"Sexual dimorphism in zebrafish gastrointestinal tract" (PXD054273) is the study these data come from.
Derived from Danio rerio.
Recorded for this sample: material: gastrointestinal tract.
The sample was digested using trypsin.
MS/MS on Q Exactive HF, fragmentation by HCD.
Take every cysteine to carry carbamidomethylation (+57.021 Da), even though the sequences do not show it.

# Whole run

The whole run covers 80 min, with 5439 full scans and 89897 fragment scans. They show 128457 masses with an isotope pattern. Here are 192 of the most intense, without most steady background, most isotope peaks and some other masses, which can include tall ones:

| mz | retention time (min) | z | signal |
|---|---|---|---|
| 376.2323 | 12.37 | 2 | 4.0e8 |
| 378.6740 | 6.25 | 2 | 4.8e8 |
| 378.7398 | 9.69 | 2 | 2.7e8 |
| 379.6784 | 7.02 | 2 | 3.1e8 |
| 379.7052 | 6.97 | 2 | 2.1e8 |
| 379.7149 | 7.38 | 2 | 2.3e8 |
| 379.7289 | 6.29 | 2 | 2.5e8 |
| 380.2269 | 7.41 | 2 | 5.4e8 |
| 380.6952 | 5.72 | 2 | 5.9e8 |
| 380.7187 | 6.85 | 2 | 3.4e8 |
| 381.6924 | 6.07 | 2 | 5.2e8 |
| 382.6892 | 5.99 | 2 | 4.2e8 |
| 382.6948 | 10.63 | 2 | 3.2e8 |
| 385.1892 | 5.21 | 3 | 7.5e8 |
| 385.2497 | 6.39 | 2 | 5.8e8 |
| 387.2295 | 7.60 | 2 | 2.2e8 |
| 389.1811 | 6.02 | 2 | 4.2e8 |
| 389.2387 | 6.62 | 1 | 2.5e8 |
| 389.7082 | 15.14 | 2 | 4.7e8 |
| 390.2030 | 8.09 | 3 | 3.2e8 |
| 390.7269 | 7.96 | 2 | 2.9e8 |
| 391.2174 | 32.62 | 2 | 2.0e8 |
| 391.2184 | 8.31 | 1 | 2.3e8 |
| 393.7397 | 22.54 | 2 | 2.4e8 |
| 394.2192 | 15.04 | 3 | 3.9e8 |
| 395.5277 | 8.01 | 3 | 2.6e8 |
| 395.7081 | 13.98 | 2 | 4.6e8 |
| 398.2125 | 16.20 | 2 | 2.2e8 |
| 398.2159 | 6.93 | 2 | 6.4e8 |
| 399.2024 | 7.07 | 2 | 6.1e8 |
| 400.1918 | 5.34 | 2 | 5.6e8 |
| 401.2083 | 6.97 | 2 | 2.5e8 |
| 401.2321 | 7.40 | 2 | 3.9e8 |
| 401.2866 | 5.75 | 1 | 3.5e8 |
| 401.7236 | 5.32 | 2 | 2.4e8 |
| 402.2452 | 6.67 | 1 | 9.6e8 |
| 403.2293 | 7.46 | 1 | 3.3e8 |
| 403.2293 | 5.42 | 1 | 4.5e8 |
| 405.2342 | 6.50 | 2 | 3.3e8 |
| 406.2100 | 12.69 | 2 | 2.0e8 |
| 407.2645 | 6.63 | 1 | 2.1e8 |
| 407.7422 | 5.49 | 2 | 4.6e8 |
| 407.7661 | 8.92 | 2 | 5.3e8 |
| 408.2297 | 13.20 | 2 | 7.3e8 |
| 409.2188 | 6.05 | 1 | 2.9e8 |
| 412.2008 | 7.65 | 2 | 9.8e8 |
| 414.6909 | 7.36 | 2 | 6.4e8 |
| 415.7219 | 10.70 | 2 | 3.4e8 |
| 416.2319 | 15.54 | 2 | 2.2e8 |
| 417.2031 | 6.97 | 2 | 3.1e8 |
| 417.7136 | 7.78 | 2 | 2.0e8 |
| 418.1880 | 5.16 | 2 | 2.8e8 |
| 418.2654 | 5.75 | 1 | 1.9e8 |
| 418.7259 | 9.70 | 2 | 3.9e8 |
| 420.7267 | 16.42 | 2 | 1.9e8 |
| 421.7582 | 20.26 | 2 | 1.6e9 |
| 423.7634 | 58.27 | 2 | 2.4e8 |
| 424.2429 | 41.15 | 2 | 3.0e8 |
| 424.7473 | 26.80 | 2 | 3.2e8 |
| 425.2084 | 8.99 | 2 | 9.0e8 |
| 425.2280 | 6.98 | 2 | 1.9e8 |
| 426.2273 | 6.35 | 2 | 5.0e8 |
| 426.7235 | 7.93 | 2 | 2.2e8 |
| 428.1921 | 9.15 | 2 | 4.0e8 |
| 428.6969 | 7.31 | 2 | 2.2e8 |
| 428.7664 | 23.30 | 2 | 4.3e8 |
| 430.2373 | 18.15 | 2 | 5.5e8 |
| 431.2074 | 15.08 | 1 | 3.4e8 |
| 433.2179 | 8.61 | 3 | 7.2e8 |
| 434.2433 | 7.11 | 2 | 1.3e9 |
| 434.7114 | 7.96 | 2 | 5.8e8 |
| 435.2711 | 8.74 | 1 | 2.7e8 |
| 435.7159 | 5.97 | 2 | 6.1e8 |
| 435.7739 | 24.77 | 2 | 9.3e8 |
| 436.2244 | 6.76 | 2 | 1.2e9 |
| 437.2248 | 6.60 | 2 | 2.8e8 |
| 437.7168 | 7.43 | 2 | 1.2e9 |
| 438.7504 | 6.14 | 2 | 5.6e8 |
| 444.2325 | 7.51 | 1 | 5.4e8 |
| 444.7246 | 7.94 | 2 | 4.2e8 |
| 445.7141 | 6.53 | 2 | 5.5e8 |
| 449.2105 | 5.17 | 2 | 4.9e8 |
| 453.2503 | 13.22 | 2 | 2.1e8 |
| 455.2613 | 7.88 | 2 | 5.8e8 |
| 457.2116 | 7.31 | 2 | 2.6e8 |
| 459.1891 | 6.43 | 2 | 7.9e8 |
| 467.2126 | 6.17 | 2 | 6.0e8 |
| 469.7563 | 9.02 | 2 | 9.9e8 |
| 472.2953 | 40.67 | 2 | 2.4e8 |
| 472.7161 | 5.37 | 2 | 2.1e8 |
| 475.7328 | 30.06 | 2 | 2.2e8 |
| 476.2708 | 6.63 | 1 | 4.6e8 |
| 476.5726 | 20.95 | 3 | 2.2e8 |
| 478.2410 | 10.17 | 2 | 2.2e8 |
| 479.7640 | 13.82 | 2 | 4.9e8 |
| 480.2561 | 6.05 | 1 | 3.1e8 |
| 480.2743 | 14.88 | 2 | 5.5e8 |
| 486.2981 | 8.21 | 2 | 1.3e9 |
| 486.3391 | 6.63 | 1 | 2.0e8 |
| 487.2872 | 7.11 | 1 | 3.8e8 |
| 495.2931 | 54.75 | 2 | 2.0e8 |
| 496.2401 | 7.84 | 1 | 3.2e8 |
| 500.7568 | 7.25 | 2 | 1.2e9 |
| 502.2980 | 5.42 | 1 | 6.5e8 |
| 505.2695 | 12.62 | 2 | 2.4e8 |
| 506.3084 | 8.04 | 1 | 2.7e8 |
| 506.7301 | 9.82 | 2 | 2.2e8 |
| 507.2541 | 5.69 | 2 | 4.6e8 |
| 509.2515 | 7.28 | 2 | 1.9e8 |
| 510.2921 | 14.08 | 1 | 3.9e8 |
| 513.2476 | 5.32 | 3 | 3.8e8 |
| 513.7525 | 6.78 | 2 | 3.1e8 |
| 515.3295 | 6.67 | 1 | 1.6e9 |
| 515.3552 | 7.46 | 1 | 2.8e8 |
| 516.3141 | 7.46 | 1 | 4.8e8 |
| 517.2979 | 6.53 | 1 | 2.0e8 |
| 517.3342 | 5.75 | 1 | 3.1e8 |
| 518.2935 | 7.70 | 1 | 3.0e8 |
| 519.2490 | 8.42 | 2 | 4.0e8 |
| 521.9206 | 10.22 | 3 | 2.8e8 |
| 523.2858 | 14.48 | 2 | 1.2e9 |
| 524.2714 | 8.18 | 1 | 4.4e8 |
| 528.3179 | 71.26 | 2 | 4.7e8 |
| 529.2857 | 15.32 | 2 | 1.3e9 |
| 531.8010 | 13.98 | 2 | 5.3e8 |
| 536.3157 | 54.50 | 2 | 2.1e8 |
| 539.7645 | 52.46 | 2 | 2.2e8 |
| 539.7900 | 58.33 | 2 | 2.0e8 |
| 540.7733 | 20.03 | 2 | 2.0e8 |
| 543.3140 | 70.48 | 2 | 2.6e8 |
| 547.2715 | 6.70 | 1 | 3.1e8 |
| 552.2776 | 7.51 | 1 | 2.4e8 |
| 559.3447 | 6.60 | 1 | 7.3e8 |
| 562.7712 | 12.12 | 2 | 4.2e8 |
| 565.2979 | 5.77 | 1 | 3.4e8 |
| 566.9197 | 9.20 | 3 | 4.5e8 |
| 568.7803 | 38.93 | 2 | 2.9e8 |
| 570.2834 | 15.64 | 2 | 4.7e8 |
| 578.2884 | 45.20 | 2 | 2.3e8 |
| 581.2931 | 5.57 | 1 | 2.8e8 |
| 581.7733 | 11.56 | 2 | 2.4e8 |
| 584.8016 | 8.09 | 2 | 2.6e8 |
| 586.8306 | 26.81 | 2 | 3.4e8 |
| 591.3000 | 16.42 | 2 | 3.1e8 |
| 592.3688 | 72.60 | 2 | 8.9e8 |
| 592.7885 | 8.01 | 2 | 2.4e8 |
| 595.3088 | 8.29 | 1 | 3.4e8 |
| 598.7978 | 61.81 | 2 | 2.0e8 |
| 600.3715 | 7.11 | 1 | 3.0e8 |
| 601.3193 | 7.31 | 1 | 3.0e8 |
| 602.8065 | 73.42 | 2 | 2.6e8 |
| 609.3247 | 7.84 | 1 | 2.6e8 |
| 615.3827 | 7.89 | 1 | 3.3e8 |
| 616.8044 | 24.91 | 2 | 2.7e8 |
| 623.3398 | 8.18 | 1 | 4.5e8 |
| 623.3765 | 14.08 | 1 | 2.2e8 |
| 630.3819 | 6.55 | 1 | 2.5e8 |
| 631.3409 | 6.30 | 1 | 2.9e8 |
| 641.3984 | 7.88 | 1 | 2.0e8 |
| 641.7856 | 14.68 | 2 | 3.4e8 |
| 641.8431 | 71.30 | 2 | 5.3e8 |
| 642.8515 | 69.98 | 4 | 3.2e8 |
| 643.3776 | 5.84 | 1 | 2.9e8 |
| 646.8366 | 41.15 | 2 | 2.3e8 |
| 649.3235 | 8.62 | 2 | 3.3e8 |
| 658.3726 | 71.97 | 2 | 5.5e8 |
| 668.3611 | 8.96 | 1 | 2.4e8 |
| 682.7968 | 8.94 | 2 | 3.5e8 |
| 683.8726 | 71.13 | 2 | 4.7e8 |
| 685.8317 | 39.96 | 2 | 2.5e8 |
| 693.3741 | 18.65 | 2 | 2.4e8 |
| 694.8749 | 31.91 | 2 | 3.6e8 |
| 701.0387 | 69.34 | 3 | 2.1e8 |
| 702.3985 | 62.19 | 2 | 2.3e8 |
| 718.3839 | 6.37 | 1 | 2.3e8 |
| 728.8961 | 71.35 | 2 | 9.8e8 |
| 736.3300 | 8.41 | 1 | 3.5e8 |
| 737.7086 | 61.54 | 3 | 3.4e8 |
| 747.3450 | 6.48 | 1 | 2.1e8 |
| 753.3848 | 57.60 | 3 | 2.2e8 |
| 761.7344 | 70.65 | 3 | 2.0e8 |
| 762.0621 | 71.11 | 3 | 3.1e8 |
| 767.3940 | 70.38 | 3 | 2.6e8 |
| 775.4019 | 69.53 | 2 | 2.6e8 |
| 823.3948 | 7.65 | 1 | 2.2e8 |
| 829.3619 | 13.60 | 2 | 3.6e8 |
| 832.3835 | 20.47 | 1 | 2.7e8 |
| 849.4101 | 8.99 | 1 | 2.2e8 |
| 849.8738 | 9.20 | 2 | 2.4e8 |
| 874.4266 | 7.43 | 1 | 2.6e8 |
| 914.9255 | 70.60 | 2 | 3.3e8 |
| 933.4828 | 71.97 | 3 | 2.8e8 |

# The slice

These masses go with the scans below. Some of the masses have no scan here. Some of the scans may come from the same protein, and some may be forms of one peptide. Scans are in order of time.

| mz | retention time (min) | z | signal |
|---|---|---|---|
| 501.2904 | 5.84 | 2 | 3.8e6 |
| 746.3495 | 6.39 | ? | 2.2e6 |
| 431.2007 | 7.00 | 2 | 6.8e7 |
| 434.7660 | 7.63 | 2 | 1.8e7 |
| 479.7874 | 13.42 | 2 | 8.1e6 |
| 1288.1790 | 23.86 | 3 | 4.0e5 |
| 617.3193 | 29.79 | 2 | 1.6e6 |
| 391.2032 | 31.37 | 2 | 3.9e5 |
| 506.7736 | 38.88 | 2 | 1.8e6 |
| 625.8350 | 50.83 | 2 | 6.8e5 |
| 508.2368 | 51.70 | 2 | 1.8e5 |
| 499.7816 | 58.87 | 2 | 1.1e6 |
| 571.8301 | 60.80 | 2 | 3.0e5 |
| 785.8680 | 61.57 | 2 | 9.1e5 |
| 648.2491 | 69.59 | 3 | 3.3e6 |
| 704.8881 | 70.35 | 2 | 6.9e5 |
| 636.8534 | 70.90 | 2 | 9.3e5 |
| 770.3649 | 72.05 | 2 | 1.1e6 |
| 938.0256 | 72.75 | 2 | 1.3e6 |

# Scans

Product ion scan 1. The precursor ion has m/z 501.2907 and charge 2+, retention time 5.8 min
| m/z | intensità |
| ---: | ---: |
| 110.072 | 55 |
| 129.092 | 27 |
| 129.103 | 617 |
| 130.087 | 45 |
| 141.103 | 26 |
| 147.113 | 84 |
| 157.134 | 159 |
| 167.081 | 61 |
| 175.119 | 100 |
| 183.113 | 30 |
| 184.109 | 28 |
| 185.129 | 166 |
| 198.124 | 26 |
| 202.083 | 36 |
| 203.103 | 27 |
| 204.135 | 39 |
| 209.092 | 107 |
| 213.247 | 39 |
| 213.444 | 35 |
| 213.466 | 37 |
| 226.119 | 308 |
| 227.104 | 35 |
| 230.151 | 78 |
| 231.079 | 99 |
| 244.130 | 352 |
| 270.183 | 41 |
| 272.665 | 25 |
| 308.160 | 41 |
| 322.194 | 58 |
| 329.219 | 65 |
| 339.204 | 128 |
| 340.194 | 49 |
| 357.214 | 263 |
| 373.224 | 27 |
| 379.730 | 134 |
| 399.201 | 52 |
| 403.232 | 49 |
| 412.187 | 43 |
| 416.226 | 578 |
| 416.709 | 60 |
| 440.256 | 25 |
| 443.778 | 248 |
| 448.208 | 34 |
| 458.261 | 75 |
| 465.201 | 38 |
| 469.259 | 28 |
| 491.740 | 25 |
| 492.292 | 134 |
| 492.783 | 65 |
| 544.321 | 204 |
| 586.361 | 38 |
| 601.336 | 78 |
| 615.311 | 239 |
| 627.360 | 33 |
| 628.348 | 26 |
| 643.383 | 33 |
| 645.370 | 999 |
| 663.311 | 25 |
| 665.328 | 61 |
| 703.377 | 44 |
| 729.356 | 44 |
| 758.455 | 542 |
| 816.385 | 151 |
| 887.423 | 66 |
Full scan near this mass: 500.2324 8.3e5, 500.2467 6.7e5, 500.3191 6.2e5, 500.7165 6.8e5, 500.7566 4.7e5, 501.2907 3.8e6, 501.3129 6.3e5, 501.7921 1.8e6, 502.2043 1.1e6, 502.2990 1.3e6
Interpreted peaks: 175.12 is y1 +R, 416.23 is y4 +PGS, 544.32 is y5 +K, 272.67 is y5++, 645.37 is y6 +T, 758.46 is y7 +I, 379.73 is y7++, 443.78 is y8++ +K, 244.13 is b2 +DK, 357.21 is b3 +I, 458.26 is b4 +T, 586.36 is b5 +K, 399.20 is y4-NH3, 627.36 is y6-H2O, 628.35 is y6-NH3, 226.12 is b2-H2O, 227.10 is b2-NH3, 339.20 is b3-H2O, 440.26 is b4-H2O, 329.22 is a3, 492.29 is precursor-H2O++, 492.78 is precursor-NH3++, 230.15 is internal TK
Peptide: DKITKPGSR (near certain)
Source protein: DnaJ homolog subfamily B member 11 (dnajb11, Q6NYZ0)
Apparently also in the isolation window: LASNPDAQGK [z=2] - 147.11 is y1, 185.13 is b2, 204.14 is y2, 403.23 is y4, 615.31 is y6, 729.36 is y7, 816.39 is y8, 887.42 is y9

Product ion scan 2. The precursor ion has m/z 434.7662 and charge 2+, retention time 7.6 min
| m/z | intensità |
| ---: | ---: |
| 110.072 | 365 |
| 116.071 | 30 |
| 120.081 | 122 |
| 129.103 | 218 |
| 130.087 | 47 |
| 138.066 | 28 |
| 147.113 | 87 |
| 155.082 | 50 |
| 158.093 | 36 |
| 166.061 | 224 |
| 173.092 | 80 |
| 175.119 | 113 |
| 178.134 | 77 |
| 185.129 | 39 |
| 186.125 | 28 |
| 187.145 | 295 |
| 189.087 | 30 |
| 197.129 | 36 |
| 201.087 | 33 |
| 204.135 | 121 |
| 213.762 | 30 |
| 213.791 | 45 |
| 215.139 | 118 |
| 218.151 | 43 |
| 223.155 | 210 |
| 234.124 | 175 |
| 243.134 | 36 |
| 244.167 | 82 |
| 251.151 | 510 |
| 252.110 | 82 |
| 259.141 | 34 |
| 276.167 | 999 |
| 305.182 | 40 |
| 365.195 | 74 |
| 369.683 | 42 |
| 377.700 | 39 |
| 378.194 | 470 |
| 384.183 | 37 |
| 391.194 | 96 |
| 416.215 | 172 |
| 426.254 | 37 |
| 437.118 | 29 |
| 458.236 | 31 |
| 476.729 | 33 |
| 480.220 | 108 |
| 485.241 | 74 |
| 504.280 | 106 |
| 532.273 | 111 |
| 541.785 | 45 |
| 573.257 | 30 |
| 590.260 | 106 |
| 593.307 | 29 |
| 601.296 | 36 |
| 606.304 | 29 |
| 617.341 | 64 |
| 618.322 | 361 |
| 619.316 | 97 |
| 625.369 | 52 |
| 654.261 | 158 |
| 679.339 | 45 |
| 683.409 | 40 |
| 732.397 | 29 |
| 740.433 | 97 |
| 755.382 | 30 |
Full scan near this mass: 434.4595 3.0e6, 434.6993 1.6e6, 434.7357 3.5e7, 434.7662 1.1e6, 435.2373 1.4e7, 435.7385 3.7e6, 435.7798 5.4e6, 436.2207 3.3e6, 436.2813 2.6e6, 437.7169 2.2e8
Interpreted peaks: 147.11 is y1 +K, 244.17 is y2 +P, 683.41 is y6, 740.43 is y7 +G, 186.13 is b2 +KG, 625.37 is b6, 129.10 is y1-H2O, 130.09 is y1-NH3, 426.25 is precursor-NH3++
Peptide: KGPTQLPK (very likely)
Source protein: phosphoenolpyruvate carboxykinase (GTP) (pck2, Q6P3H6)

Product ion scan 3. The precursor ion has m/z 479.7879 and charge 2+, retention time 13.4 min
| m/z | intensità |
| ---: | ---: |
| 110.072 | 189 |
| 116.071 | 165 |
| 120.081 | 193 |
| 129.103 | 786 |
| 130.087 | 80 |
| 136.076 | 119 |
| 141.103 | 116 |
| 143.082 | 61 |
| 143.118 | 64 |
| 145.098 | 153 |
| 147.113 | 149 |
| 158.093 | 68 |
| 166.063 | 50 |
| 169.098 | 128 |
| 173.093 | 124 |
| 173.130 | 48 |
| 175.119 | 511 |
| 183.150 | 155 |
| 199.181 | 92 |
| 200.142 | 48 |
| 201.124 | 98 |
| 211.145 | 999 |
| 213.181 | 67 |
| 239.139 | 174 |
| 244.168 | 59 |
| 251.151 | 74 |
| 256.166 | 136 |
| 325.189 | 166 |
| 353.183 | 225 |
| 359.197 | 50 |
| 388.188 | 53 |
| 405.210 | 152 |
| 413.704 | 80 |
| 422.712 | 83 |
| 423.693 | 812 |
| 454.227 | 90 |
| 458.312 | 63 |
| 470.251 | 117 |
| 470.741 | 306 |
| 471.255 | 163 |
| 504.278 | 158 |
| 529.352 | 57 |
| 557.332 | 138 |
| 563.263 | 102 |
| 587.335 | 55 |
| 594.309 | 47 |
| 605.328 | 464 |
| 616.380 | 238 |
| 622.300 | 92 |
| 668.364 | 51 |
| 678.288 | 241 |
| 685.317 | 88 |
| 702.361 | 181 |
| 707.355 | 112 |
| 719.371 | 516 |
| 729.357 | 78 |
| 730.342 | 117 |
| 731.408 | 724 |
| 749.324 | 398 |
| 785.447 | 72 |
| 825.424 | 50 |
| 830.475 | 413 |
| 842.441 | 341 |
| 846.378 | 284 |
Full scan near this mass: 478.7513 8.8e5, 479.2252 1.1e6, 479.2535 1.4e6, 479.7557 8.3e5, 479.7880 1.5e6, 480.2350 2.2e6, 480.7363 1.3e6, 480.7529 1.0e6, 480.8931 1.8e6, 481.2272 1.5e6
Interpreted peaks: 175.12 is y1 +R, 458.31 is y4 +GLL, 529.35 is y5 +A, 616.38 is y6 +S, 731.41 is y7 +D, 830.48 is y8 +V, 158.09 is y1-NH3, 211.15 is b2-NH3, 325.19 is b3-H2O
Peptide: KVDSAGLLR (near certain)
Source protein: Endoplasmic reticulum resident protein 27 isoform X1 (erp27, A0AC58JSX4)
Apparently also in the isolation window: IPADCIDR [z=2] - 563.26 is y4, 678.29 is y5, 749.32 is y6, 846.38 is y7

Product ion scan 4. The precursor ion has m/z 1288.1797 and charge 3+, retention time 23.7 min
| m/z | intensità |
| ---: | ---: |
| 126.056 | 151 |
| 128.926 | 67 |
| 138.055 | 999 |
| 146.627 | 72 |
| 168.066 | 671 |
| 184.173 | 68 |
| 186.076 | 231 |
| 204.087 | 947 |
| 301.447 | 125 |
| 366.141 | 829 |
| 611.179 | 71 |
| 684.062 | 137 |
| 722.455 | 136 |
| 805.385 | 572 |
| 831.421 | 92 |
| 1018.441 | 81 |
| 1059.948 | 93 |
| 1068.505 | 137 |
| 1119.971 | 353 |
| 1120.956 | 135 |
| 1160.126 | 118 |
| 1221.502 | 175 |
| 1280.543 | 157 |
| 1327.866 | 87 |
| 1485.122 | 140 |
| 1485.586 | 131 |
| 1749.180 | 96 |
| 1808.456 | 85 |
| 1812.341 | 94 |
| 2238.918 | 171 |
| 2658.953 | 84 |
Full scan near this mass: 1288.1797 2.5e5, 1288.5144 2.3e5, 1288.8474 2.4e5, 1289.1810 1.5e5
Interpreted peaks: -
Peptide: no reliable match

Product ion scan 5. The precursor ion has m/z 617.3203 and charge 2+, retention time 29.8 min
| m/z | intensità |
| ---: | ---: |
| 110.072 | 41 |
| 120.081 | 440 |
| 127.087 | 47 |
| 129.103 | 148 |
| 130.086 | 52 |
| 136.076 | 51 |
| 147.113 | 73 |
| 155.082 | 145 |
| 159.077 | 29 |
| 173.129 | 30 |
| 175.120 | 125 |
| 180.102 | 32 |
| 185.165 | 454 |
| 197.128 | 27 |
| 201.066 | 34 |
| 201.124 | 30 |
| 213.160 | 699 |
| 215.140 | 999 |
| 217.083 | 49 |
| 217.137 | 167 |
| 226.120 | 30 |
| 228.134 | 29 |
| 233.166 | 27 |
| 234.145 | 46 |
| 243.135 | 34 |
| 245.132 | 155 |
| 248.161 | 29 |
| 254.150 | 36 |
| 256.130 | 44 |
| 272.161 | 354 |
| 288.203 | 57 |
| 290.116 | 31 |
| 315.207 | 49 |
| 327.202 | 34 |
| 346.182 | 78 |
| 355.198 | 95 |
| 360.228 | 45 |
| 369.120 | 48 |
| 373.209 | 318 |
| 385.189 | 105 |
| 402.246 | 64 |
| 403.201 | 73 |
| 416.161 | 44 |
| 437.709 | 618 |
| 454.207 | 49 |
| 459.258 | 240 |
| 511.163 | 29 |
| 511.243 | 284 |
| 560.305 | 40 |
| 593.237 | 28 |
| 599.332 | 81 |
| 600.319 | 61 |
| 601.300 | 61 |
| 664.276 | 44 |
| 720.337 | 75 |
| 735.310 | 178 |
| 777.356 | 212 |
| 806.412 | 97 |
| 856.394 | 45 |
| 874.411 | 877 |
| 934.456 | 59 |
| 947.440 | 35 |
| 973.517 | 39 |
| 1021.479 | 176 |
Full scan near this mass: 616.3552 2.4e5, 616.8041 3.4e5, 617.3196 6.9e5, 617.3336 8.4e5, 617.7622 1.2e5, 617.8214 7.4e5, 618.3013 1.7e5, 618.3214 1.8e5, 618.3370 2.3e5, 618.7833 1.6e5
Interpreted peaks: 147.11 is y1 +K, 234.15 is y2 +S, 459.26 is y4 +PQ, 560.31 is y5 +T, 720.34 is y6 +C, 777.36 is y7 +G, 874.41 is y8 +P, 437.71 is y8++, 1021.48 is y9 +F, 511.24 is y9++, 213.16 is b2 +VL, 360.23 is b3 +F, 129.10 is y1-H2O, 130.09 is y1-NH3, 856.39 is y8-H2O, 185.17 is a2, 127.09 is internal PG-CO, 155.08 is internal PG, 226.12 is internal PQ, 416.16 is internal PGCT, 120.08 is Imm-F
Peptide: VLFPGCTPQSK (near certain)
Source protein: Microtubule-associated protein 1S (map1sa, A0A8M9PDQ3)

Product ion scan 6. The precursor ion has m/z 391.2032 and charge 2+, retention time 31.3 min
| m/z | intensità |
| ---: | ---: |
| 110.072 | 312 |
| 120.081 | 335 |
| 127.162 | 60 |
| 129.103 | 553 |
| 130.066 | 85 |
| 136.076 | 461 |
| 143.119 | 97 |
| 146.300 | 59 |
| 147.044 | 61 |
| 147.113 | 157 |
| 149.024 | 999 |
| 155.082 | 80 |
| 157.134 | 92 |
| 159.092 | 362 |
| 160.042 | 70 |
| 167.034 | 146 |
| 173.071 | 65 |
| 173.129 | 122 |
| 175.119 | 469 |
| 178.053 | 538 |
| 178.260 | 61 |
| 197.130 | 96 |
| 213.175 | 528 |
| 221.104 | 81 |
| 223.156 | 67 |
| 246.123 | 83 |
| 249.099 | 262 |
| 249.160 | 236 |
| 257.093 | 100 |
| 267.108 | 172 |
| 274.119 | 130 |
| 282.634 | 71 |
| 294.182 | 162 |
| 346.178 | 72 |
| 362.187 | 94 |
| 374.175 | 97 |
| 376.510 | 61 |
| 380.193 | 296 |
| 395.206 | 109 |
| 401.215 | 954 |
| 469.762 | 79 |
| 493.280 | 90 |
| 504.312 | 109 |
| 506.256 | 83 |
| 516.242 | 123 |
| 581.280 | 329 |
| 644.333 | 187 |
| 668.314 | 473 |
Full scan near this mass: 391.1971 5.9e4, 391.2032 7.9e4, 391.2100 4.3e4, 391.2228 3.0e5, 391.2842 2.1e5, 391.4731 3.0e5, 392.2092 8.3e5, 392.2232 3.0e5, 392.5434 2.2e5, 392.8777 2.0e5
Interpreted peaks: -
Peptide: unknown

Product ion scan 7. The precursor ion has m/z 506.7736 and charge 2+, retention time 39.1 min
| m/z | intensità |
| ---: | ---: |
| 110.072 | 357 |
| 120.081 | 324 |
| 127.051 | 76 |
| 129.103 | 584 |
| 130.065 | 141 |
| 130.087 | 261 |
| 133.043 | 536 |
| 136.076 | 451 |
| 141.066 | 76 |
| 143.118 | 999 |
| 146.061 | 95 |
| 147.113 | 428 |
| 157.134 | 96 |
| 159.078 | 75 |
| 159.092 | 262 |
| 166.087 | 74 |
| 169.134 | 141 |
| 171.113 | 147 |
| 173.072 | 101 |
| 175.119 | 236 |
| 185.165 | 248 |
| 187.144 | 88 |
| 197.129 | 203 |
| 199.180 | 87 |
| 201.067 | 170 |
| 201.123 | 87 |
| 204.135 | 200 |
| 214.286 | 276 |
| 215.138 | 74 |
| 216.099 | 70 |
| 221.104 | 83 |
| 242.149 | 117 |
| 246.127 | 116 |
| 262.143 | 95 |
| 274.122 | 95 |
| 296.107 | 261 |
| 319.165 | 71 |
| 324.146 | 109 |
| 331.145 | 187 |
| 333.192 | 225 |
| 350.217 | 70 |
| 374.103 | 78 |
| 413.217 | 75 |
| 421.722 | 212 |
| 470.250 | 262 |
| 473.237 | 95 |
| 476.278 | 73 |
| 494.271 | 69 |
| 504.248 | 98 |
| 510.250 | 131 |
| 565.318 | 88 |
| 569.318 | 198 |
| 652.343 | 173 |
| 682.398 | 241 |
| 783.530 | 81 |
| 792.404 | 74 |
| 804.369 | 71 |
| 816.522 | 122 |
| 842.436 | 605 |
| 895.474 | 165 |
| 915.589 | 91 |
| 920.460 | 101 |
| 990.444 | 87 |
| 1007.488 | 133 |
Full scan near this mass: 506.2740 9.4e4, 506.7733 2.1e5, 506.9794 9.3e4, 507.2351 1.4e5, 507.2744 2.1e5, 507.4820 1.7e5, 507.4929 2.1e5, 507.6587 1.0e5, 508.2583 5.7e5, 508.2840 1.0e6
Interpreted peaks: 147.11 is y1 +K, 333.19 is y2 +W, 470.25 is y3 +H, 569.32 is y4 +V, 682.40 is y5 +L, 842.44 is y6 +C, 421.72 is y6++, 171.11 is b2 +GI, 331.15 is b3 +C, 129.10 is y1-H2O, 130.09 is y1-NH3, 143.12 is a2, 350.22 is internal LVH, 510.25 is internal CLVH, 110.07 is Imm-H, 133.04 is Imm-C(cam), 159.09 is Imm-W
Peptide: GICLVHWK (near certain)
Source protein: Tripartite motif-containing protein 16-like (LOC100006950, A0A8M1Q7Z6)

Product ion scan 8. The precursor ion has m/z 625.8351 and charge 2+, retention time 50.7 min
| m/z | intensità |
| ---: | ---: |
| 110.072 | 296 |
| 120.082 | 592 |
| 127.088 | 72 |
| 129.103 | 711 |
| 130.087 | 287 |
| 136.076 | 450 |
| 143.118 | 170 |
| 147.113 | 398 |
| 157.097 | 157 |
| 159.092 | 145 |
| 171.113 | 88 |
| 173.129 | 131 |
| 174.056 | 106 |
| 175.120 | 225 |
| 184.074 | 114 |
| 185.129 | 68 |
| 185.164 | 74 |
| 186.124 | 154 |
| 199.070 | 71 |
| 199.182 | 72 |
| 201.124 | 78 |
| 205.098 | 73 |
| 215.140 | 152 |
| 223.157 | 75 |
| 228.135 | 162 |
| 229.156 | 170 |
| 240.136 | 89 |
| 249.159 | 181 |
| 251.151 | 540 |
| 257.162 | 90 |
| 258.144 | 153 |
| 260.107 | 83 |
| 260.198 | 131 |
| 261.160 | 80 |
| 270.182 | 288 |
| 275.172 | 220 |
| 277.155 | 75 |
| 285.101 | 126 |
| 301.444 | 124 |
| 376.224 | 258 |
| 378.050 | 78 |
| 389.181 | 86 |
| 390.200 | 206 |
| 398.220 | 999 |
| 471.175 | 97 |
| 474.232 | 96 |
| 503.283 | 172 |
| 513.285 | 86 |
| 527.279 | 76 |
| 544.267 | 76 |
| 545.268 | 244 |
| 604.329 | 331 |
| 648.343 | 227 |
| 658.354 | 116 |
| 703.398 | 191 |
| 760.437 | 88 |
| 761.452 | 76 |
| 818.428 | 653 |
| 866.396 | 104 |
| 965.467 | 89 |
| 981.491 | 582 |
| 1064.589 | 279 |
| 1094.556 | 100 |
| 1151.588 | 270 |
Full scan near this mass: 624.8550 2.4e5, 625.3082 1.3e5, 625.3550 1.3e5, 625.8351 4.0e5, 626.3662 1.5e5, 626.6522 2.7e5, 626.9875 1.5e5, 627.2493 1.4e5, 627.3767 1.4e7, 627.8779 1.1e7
Interpreted peaks: 147.11 is y1 +K, 275.17 is y2 +Q, 390.20 is y3 +D, 503.28 is y4 +L, 604.33 is y5 +T, 703.40 is y6 +V, 818.43 is y7 +D, 981.49 is y8 +Y, 1151.59 is y10 +GL, 157.10 is b2 +VG, 270.18 is b3 +L, 130.09 is y1-NH3, 257.16 is y2-H2O, 258.14 is y2-NH3, 129.10 is a2, 143.12 is internal GL-CO, 171.11 is internal GL, 173.13 is internal VT-CO, 201.12 is internal VT, 215.14 is internal TL, 249.16 is internal LY-CO, 277.16 is internal LY, 136.08 is Imm-Y
Peptide: VGLYDVTLDQK (near certain)
Source protein: Endoplasmic reticulum resident protein 27 isoform X1 (erp27, A0AC58JSX4)

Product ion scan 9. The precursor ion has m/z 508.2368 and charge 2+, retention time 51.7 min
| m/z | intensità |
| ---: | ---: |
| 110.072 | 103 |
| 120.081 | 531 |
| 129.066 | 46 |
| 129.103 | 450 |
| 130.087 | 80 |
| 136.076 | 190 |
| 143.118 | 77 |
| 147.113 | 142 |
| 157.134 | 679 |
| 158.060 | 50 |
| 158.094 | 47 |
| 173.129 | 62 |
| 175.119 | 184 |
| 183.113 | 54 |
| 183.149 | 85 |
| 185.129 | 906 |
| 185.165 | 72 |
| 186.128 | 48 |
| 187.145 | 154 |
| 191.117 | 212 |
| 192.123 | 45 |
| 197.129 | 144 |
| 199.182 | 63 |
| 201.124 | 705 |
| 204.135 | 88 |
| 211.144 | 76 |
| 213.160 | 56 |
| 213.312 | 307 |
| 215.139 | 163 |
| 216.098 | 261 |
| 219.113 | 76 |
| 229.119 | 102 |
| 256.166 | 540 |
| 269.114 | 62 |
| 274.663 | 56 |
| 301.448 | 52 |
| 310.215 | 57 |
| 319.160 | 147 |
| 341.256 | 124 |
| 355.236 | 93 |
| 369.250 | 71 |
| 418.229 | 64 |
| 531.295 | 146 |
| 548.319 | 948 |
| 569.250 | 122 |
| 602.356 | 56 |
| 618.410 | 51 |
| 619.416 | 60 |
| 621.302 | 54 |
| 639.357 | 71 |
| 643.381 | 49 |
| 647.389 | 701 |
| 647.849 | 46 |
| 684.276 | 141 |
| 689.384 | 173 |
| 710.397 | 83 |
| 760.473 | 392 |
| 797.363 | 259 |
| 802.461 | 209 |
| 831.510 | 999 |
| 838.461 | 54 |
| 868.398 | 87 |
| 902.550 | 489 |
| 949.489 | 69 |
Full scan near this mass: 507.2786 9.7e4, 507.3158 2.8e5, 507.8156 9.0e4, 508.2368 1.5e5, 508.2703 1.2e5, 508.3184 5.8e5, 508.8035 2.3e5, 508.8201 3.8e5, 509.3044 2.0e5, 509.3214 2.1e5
Interpreted peaks: 175.12 is y1 +R, 569.25 is y4 +SFC, 684.28 is y5 +D, 797.36 is y6 +L, 868.40 is y7 +A, 219.11 is b2 +FA, 158.09 is y1-NH3, 191.12 is a2, 120.08 is Imm-F
Peptide: FALDSFCR (very likely)
Source protein: Unhealthy ribosome biogenesis protein 2 homolog (urb2, B0V0U5)

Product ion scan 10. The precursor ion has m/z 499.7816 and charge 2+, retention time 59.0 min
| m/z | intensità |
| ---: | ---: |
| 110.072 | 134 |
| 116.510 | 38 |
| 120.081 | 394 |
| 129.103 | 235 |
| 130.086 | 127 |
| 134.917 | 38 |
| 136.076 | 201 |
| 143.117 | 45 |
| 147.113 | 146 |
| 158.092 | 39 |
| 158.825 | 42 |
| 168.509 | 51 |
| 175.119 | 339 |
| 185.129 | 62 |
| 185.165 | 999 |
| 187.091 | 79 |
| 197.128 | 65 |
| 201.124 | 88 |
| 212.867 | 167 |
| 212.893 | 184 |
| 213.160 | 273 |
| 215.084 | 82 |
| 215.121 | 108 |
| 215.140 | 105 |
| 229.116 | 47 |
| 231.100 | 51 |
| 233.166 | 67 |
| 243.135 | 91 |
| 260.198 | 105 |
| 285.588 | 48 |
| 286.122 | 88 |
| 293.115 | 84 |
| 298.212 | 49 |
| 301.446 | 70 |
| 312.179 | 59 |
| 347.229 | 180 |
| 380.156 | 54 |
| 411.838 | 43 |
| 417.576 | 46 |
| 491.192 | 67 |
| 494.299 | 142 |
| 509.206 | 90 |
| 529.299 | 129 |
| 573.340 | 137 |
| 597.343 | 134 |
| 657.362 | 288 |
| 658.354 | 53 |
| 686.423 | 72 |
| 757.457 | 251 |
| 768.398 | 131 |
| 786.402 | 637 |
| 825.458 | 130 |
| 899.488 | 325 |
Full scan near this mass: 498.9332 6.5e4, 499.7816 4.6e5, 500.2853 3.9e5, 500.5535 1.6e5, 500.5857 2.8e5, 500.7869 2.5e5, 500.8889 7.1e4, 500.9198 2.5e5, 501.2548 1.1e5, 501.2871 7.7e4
Interpreted peaks: 147.11 is y1 +K, 260.20 is y2 +L, 347.23 is y3 +S, 494.30 is y4 +F, 657.36 is y5 +Y, 786.40 is y6 +E, 899.49 is y7 +L, 213.16 is b2 +VL, 129.10 is y1-H2O, 130.09 is y1-NH3, 768.40 is y6-H2O, 185.17 is a2, 201.12 is internal SL, 215.14 is internal LE-CO, 243.14 is internal LE, 293.12 is internal EY, 120.08 is Imm-F, 136.08 is Imm-Y
Peptide: VLEYFSLK (near certain)
Source protein: Endoplasmic reticulum resident protein 27 isoform X1 (erp27, A0AC58JSX4)

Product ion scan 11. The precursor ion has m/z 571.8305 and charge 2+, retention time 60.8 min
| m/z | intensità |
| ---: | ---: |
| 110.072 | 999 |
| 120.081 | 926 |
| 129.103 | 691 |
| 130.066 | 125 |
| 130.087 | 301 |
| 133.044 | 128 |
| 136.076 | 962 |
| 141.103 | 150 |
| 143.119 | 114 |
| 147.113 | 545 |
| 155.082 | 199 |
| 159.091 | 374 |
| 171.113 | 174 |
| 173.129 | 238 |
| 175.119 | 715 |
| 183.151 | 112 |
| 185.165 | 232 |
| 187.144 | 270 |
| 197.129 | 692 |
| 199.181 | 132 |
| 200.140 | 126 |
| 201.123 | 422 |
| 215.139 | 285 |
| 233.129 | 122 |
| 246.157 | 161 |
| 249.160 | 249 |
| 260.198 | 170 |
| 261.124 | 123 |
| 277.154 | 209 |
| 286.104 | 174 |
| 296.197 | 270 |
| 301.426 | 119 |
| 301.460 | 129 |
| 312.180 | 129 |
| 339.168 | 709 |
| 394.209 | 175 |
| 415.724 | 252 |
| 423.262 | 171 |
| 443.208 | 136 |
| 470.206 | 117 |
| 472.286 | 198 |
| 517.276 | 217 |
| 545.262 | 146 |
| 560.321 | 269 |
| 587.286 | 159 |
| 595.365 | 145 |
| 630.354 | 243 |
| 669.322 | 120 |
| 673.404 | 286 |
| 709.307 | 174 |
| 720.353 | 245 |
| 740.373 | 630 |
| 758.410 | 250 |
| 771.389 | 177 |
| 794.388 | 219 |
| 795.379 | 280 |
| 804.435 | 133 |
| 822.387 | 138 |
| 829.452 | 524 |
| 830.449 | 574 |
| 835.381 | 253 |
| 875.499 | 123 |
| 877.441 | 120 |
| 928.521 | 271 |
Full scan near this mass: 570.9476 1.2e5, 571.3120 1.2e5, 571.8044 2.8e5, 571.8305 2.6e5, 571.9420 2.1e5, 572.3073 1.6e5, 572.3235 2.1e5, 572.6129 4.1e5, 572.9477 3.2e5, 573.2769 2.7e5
Interpreted peaks: 175.12 is y1 +R, 517.28 is y4 +IND, 630.35 is y5 +I, 758.41 is y6 +Q, 829.45 is y7 +A, 928.52 is y8 +V, 215.14 is b2 +LT, 197.13 is b2-H2O, 296.20 is b3-H2O, 187.14 is a2
Peptide: LTVAQIINDR (near certain)
Source protein: Unhealthy ribosome biogenesis protein 2 homolog (urb2, B0V0U5)

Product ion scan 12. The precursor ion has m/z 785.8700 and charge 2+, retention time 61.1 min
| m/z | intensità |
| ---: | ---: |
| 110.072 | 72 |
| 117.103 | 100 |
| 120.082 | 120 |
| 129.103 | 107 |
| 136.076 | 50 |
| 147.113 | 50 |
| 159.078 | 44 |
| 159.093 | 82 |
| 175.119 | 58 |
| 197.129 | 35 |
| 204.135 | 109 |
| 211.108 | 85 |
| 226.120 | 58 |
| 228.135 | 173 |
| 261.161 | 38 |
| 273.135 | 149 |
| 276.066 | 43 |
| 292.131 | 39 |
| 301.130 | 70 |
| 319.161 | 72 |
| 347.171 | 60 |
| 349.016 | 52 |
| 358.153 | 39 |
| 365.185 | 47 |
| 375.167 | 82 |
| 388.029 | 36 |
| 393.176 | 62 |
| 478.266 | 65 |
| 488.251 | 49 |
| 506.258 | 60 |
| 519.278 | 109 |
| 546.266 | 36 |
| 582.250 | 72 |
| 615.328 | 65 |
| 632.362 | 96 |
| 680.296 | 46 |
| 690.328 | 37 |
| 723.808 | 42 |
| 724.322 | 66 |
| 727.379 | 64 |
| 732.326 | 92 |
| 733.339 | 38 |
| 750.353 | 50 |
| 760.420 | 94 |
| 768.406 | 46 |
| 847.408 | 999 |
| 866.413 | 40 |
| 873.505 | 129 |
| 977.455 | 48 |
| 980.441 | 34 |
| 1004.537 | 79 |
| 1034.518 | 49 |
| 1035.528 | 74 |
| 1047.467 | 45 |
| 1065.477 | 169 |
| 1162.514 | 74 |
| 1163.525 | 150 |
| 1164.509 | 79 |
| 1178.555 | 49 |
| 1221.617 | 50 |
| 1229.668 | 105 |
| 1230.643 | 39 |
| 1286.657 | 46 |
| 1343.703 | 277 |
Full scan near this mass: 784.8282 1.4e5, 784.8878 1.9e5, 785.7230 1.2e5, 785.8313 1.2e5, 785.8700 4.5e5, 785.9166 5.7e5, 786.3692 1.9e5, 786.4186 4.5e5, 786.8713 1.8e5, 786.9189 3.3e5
Interpreted peaks: 175.12 is y1 +R, 546.27 is y5, 750.35 is y7 +GF, 847.41 is y8 +P, 1065.48 is y9 +W[Dioxidation], 1178.56 is y10 +L, 159.08 is b2 +TG, 393.18 is b4 +SF, 506.26 is b5 +L, 724.32 is b6 +W[Dioxidation], 733.34 is y7-NH3, 1047.47 is y9-H2O, 375.17 is b4-H2O, 488.25 is b5-H2O, 365.19 is a4, 478.27 is a5, 292.13 is internal GSF, 120.08 is Imm-F, 159.09 is Imm-W
Peptide: TGSFLW[Dioxidation]PGFGENAR (very likely)
Source protein: phosphoenolpyruvate carboxykinase (GTP) (pck2, Q6P3H6)

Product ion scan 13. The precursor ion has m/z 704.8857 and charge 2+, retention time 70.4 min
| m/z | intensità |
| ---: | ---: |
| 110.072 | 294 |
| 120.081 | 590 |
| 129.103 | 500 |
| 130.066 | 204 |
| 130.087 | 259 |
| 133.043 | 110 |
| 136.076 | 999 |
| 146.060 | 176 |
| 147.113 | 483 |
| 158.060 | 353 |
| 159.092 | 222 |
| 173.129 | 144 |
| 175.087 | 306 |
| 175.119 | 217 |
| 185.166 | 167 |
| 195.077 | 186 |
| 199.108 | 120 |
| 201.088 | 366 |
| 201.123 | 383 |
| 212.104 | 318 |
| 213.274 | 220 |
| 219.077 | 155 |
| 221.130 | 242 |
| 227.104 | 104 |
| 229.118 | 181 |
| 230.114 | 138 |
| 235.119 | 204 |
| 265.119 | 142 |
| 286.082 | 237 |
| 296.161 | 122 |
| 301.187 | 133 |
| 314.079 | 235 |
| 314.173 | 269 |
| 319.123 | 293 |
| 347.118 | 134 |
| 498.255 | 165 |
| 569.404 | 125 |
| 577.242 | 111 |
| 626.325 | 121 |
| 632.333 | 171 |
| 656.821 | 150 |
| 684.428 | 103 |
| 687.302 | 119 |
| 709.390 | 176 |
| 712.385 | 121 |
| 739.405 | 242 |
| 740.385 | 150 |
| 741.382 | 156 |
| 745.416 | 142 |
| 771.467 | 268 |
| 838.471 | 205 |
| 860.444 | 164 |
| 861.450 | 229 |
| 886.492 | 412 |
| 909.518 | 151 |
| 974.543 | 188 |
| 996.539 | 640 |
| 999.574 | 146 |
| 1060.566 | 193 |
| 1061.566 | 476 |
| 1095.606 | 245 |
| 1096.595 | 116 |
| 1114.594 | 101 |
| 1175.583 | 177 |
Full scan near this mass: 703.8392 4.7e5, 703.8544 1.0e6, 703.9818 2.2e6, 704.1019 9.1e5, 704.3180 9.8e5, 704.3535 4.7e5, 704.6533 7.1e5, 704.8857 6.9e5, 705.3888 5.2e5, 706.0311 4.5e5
Interpreted peaks: 147.11 is y1 +K, 498.26 is y4 +TYS, 626.33 is y5 +Q, 739.41 is y6 +L, 838.47 is y7 +V, 909.52 is y8 +A, 996.54 is y9 +S, 1095.61 is y10 +V, 201.09 is b2 +EA, 314.17 is b3 +L, 129.10 is y1-H2O, 130.09 is y1-NH3, 296.16 is b3-H2O, 136.08 is Imm-Y
Peptide: EALVSAVLQTYSK (near certain)
Source protein: Unhealthy ribosome biogenesis protein 2 homolog (urb2, B0V0U5)

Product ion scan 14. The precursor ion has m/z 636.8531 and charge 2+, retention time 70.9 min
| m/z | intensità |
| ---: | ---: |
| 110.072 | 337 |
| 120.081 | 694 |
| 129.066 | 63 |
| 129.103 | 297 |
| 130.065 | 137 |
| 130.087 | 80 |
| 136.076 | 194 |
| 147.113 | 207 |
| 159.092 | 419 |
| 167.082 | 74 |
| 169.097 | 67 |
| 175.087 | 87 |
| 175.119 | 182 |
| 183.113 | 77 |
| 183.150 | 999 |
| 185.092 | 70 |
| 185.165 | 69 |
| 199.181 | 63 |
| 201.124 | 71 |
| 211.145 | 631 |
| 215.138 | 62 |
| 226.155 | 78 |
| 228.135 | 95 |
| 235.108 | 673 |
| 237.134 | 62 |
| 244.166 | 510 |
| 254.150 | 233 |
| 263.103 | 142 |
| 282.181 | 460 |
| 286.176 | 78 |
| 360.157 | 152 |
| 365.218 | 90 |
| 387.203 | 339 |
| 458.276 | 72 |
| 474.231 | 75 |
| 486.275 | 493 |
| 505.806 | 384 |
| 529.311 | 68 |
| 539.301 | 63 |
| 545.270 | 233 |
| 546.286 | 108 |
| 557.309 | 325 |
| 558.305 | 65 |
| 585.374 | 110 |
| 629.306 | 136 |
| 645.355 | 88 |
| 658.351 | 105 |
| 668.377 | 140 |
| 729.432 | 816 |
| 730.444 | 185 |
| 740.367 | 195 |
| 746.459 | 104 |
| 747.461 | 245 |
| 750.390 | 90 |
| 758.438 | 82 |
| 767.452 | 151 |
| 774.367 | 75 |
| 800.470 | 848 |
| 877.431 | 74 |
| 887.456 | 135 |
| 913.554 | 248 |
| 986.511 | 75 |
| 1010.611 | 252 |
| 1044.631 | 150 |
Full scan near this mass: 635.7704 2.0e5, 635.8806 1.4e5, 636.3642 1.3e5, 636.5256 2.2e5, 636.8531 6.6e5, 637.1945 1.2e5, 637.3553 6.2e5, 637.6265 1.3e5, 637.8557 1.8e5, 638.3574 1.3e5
Interpreted peaks: 147.11 is y1 +K, 244.17 is y2 +P, 729.43 is y7, 365.22 is y7++, 800.47 is y8 +A, 913.55 is y9 +I, 1010.61 is y10 +P, 505.81 is y10++, 263.10 is b2 +DF, 360.16 is b3 +P, 129.10 is y1-H2O, 130.09 is y1-NH3, 226.16 is y2-H2O, 235.11 is a2, 282.18 is internal PIA, 387.20 is internal APAF, 486.28 is internal PAFAV, 120.08 is Imm-F
Peptide: DFPIAPAFAVPK (near certain)
Source protein: Acetyl-CoA acetyltransferase, mitochondrial (acat1, Q6AZA0)

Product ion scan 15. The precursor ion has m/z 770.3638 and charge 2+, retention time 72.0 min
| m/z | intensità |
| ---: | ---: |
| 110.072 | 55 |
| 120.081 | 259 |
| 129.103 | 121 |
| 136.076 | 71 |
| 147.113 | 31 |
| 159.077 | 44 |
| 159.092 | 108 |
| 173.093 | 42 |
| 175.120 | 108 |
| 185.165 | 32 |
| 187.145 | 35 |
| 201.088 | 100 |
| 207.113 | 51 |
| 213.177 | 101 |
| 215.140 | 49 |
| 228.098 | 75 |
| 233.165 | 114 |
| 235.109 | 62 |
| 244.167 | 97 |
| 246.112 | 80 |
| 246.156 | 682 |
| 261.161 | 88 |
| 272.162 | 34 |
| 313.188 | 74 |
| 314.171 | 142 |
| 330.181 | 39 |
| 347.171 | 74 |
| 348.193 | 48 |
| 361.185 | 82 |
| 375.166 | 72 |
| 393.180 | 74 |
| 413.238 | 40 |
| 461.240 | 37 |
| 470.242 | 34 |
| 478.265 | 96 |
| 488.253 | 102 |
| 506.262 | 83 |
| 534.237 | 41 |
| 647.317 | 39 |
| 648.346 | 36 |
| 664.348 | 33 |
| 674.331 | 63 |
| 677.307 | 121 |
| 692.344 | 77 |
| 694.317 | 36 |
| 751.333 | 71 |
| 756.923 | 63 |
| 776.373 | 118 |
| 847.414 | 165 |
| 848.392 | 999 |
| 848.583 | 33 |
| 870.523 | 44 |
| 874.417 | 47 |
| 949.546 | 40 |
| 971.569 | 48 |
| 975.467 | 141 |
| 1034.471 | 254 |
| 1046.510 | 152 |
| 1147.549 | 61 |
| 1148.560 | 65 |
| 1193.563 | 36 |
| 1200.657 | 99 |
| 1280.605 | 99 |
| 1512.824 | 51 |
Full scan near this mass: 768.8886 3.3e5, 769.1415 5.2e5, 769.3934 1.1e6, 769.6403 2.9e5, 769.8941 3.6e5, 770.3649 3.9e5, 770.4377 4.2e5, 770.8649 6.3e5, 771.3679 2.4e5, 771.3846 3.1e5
Relative to scan 12, this peptide measures about 31.01 Da lighter. Shared peaks include scan 12's b2, b4, b5 and y1. Moved by the same mass: that scan's y9 to 1034.47, y10 to 1147.55.
Interpreted peaks: 175.12 is y1 +R, 246.16 is y2 +A, 361.19 is y3 +N[Deamidated], 694.32 is y6 +FGE, 751.33 is y7 +G, 848.39 is y8 +P, 1034.47 is y9 +W, 1147.55 is y10 +L, 159.08 is b2 +TG, 246.11 is b3 +S, 393.18 is b4 +F, 506.26 is b5 +L, 692.34 is b6 +W, 228.10 is b3-H2O, 375.17 is b4-H2O, 488.25 is b5-H2O, 674.33 is b6-H2O, 975.47 is b9-H2O, 478.27 is a5, 664.35 is a6, 207.11 is internal SF-CO, 233.17 is internal FL-CO, 235.11 is internal SF, 261.16 is internal FL, 330.18 is internal SFL-H2O, 348.19 is internal SFL, 120.08 is Imm-F, 159.09 is Imm-W, 1148.56 is y10 isotope
Peptide: TGSFLWPGFGEN[Deamidated]AR (near certain)
Source protein: phosphoenolpyruvate carboxykinase (GTP) (pck2, Q6P3H6)

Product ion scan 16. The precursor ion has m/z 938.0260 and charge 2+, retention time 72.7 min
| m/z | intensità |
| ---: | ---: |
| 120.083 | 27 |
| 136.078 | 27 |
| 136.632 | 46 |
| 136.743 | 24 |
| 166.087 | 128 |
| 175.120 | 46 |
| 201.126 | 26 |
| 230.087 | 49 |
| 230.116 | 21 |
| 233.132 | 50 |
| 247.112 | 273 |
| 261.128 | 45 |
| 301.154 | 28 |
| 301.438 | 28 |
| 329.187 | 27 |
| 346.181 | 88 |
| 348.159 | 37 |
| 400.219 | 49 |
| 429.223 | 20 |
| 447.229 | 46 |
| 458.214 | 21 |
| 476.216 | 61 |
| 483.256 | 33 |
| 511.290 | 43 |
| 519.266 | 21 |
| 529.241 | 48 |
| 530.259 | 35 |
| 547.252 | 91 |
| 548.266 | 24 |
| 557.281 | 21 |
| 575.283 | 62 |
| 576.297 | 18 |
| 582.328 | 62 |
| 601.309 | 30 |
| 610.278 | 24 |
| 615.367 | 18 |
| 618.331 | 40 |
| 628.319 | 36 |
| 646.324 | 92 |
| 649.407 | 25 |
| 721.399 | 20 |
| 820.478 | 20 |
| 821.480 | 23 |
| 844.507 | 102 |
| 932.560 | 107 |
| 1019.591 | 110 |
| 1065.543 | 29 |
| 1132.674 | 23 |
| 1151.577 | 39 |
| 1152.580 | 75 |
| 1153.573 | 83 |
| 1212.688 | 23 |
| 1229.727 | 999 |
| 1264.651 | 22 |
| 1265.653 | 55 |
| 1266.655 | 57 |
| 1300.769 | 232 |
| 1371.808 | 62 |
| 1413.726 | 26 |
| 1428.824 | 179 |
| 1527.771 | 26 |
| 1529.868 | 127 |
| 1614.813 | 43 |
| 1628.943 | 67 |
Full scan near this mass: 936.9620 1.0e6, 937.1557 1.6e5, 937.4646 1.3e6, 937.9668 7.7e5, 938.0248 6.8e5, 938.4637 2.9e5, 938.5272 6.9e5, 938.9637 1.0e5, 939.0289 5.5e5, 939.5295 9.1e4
Interpreted peaks: 175.12 is y1 +R, 649.41 is y5, 932.56 is y8 +PSV, 1019.59 is y9 +S, 1132.67 is y10 +I, 1229.73 is y11 +P, 615.37 is y11++, 1300.77 is y12 +A, 1371.81 is y13 +A, 1428.82 is y14 +G, 1529.87 is y15 +T, 1628.94 is y16 +V, 247.11 is b2 +VM[Oxidation], 346.18 is b3 +V, 447.23 is b4 +T, 575.28 is b6 +GA, 646.32 is b7 +A, 511.29 is b6-CH4SO, 557.28 is b6-H2O, 582.33 is b7-CH4SO, 628.32 is b7-H2O, 618.33 is a7, 230.12 is internal TGA, 301.15 is internal TGAA, 348.16 is internal M[Oxidation]VT, 120.08 is Imm-F
Peptide: VM[Oxidation]VTGAAPISPSVLTFLR (near certain)
Source protein: Long-chain-fatty-acid--CoA ligase 5 isoform X1 (acsl5, A0AC58GVC4)

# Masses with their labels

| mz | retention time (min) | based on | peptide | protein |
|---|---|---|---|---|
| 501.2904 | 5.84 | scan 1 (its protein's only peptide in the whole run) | DKITKPGSR | dnajb11 (rests on one peptide) |
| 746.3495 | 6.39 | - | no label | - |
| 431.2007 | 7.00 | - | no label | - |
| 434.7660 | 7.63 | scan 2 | KGPTQLPK | pck2 |
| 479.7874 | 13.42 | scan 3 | KVDSAGLLR | erp27 |
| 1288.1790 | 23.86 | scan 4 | no label | - |
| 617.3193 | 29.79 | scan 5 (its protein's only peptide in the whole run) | VLFPGCTPQSK | map1sa (rests on one peptide) |
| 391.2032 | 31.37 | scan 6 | no label | - |
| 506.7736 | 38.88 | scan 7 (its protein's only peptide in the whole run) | GICLVHWK | Tripartite motif-containing protein 16-like (A0A8M1Q7Z6) (rests on one peptide) |
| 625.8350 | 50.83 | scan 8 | VGLYDVTLDQK | erp27 |
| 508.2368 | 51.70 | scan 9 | FALDSFCR | urb2 |
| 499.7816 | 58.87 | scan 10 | VLEYFSLK | erp27 |
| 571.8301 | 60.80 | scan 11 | LTVAQIINDR | urb2 |
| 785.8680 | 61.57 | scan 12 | TGSFLW[Dioxidation]PGFGENAR | pck2 |
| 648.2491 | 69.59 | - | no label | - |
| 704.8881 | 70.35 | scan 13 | EALVSAVLQTYSK | urb2 |
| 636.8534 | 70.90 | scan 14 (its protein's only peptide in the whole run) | DFPIAPAFAVPK | acat1 (rests on one peptide) |
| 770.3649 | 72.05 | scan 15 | TGSFLWPGFGEN[Deamidated]AR | pck2 |
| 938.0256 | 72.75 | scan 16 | VM[Oxidation]VTGAAPISPSVLTFLR | acsl5 |

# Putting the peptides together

- Scans 2, 12 and 15: 2 peptides of phosphoenolpyruvate carboxykinase (GTP) (pck2, Q6P3H6). These scans cover residues 513-520 and 533-546 of its 636 residues.
- Scans 3, 8 and 10: 3 peptides of Endoplasmic reticulum resident protein 27 isoform X1 (erp27, A0AC58JSX4). These scans cover residues 172-180, 254-261 and 268-278 of its 315 residues.
- Scans 9, 11 and 13: 3 peptides of Unhealthy ribosome biogenesis protein 2 homolog (urb2, B0V0U5). These scans cover residues 97-106, 319-326 and 459-471 of its 1495 residues.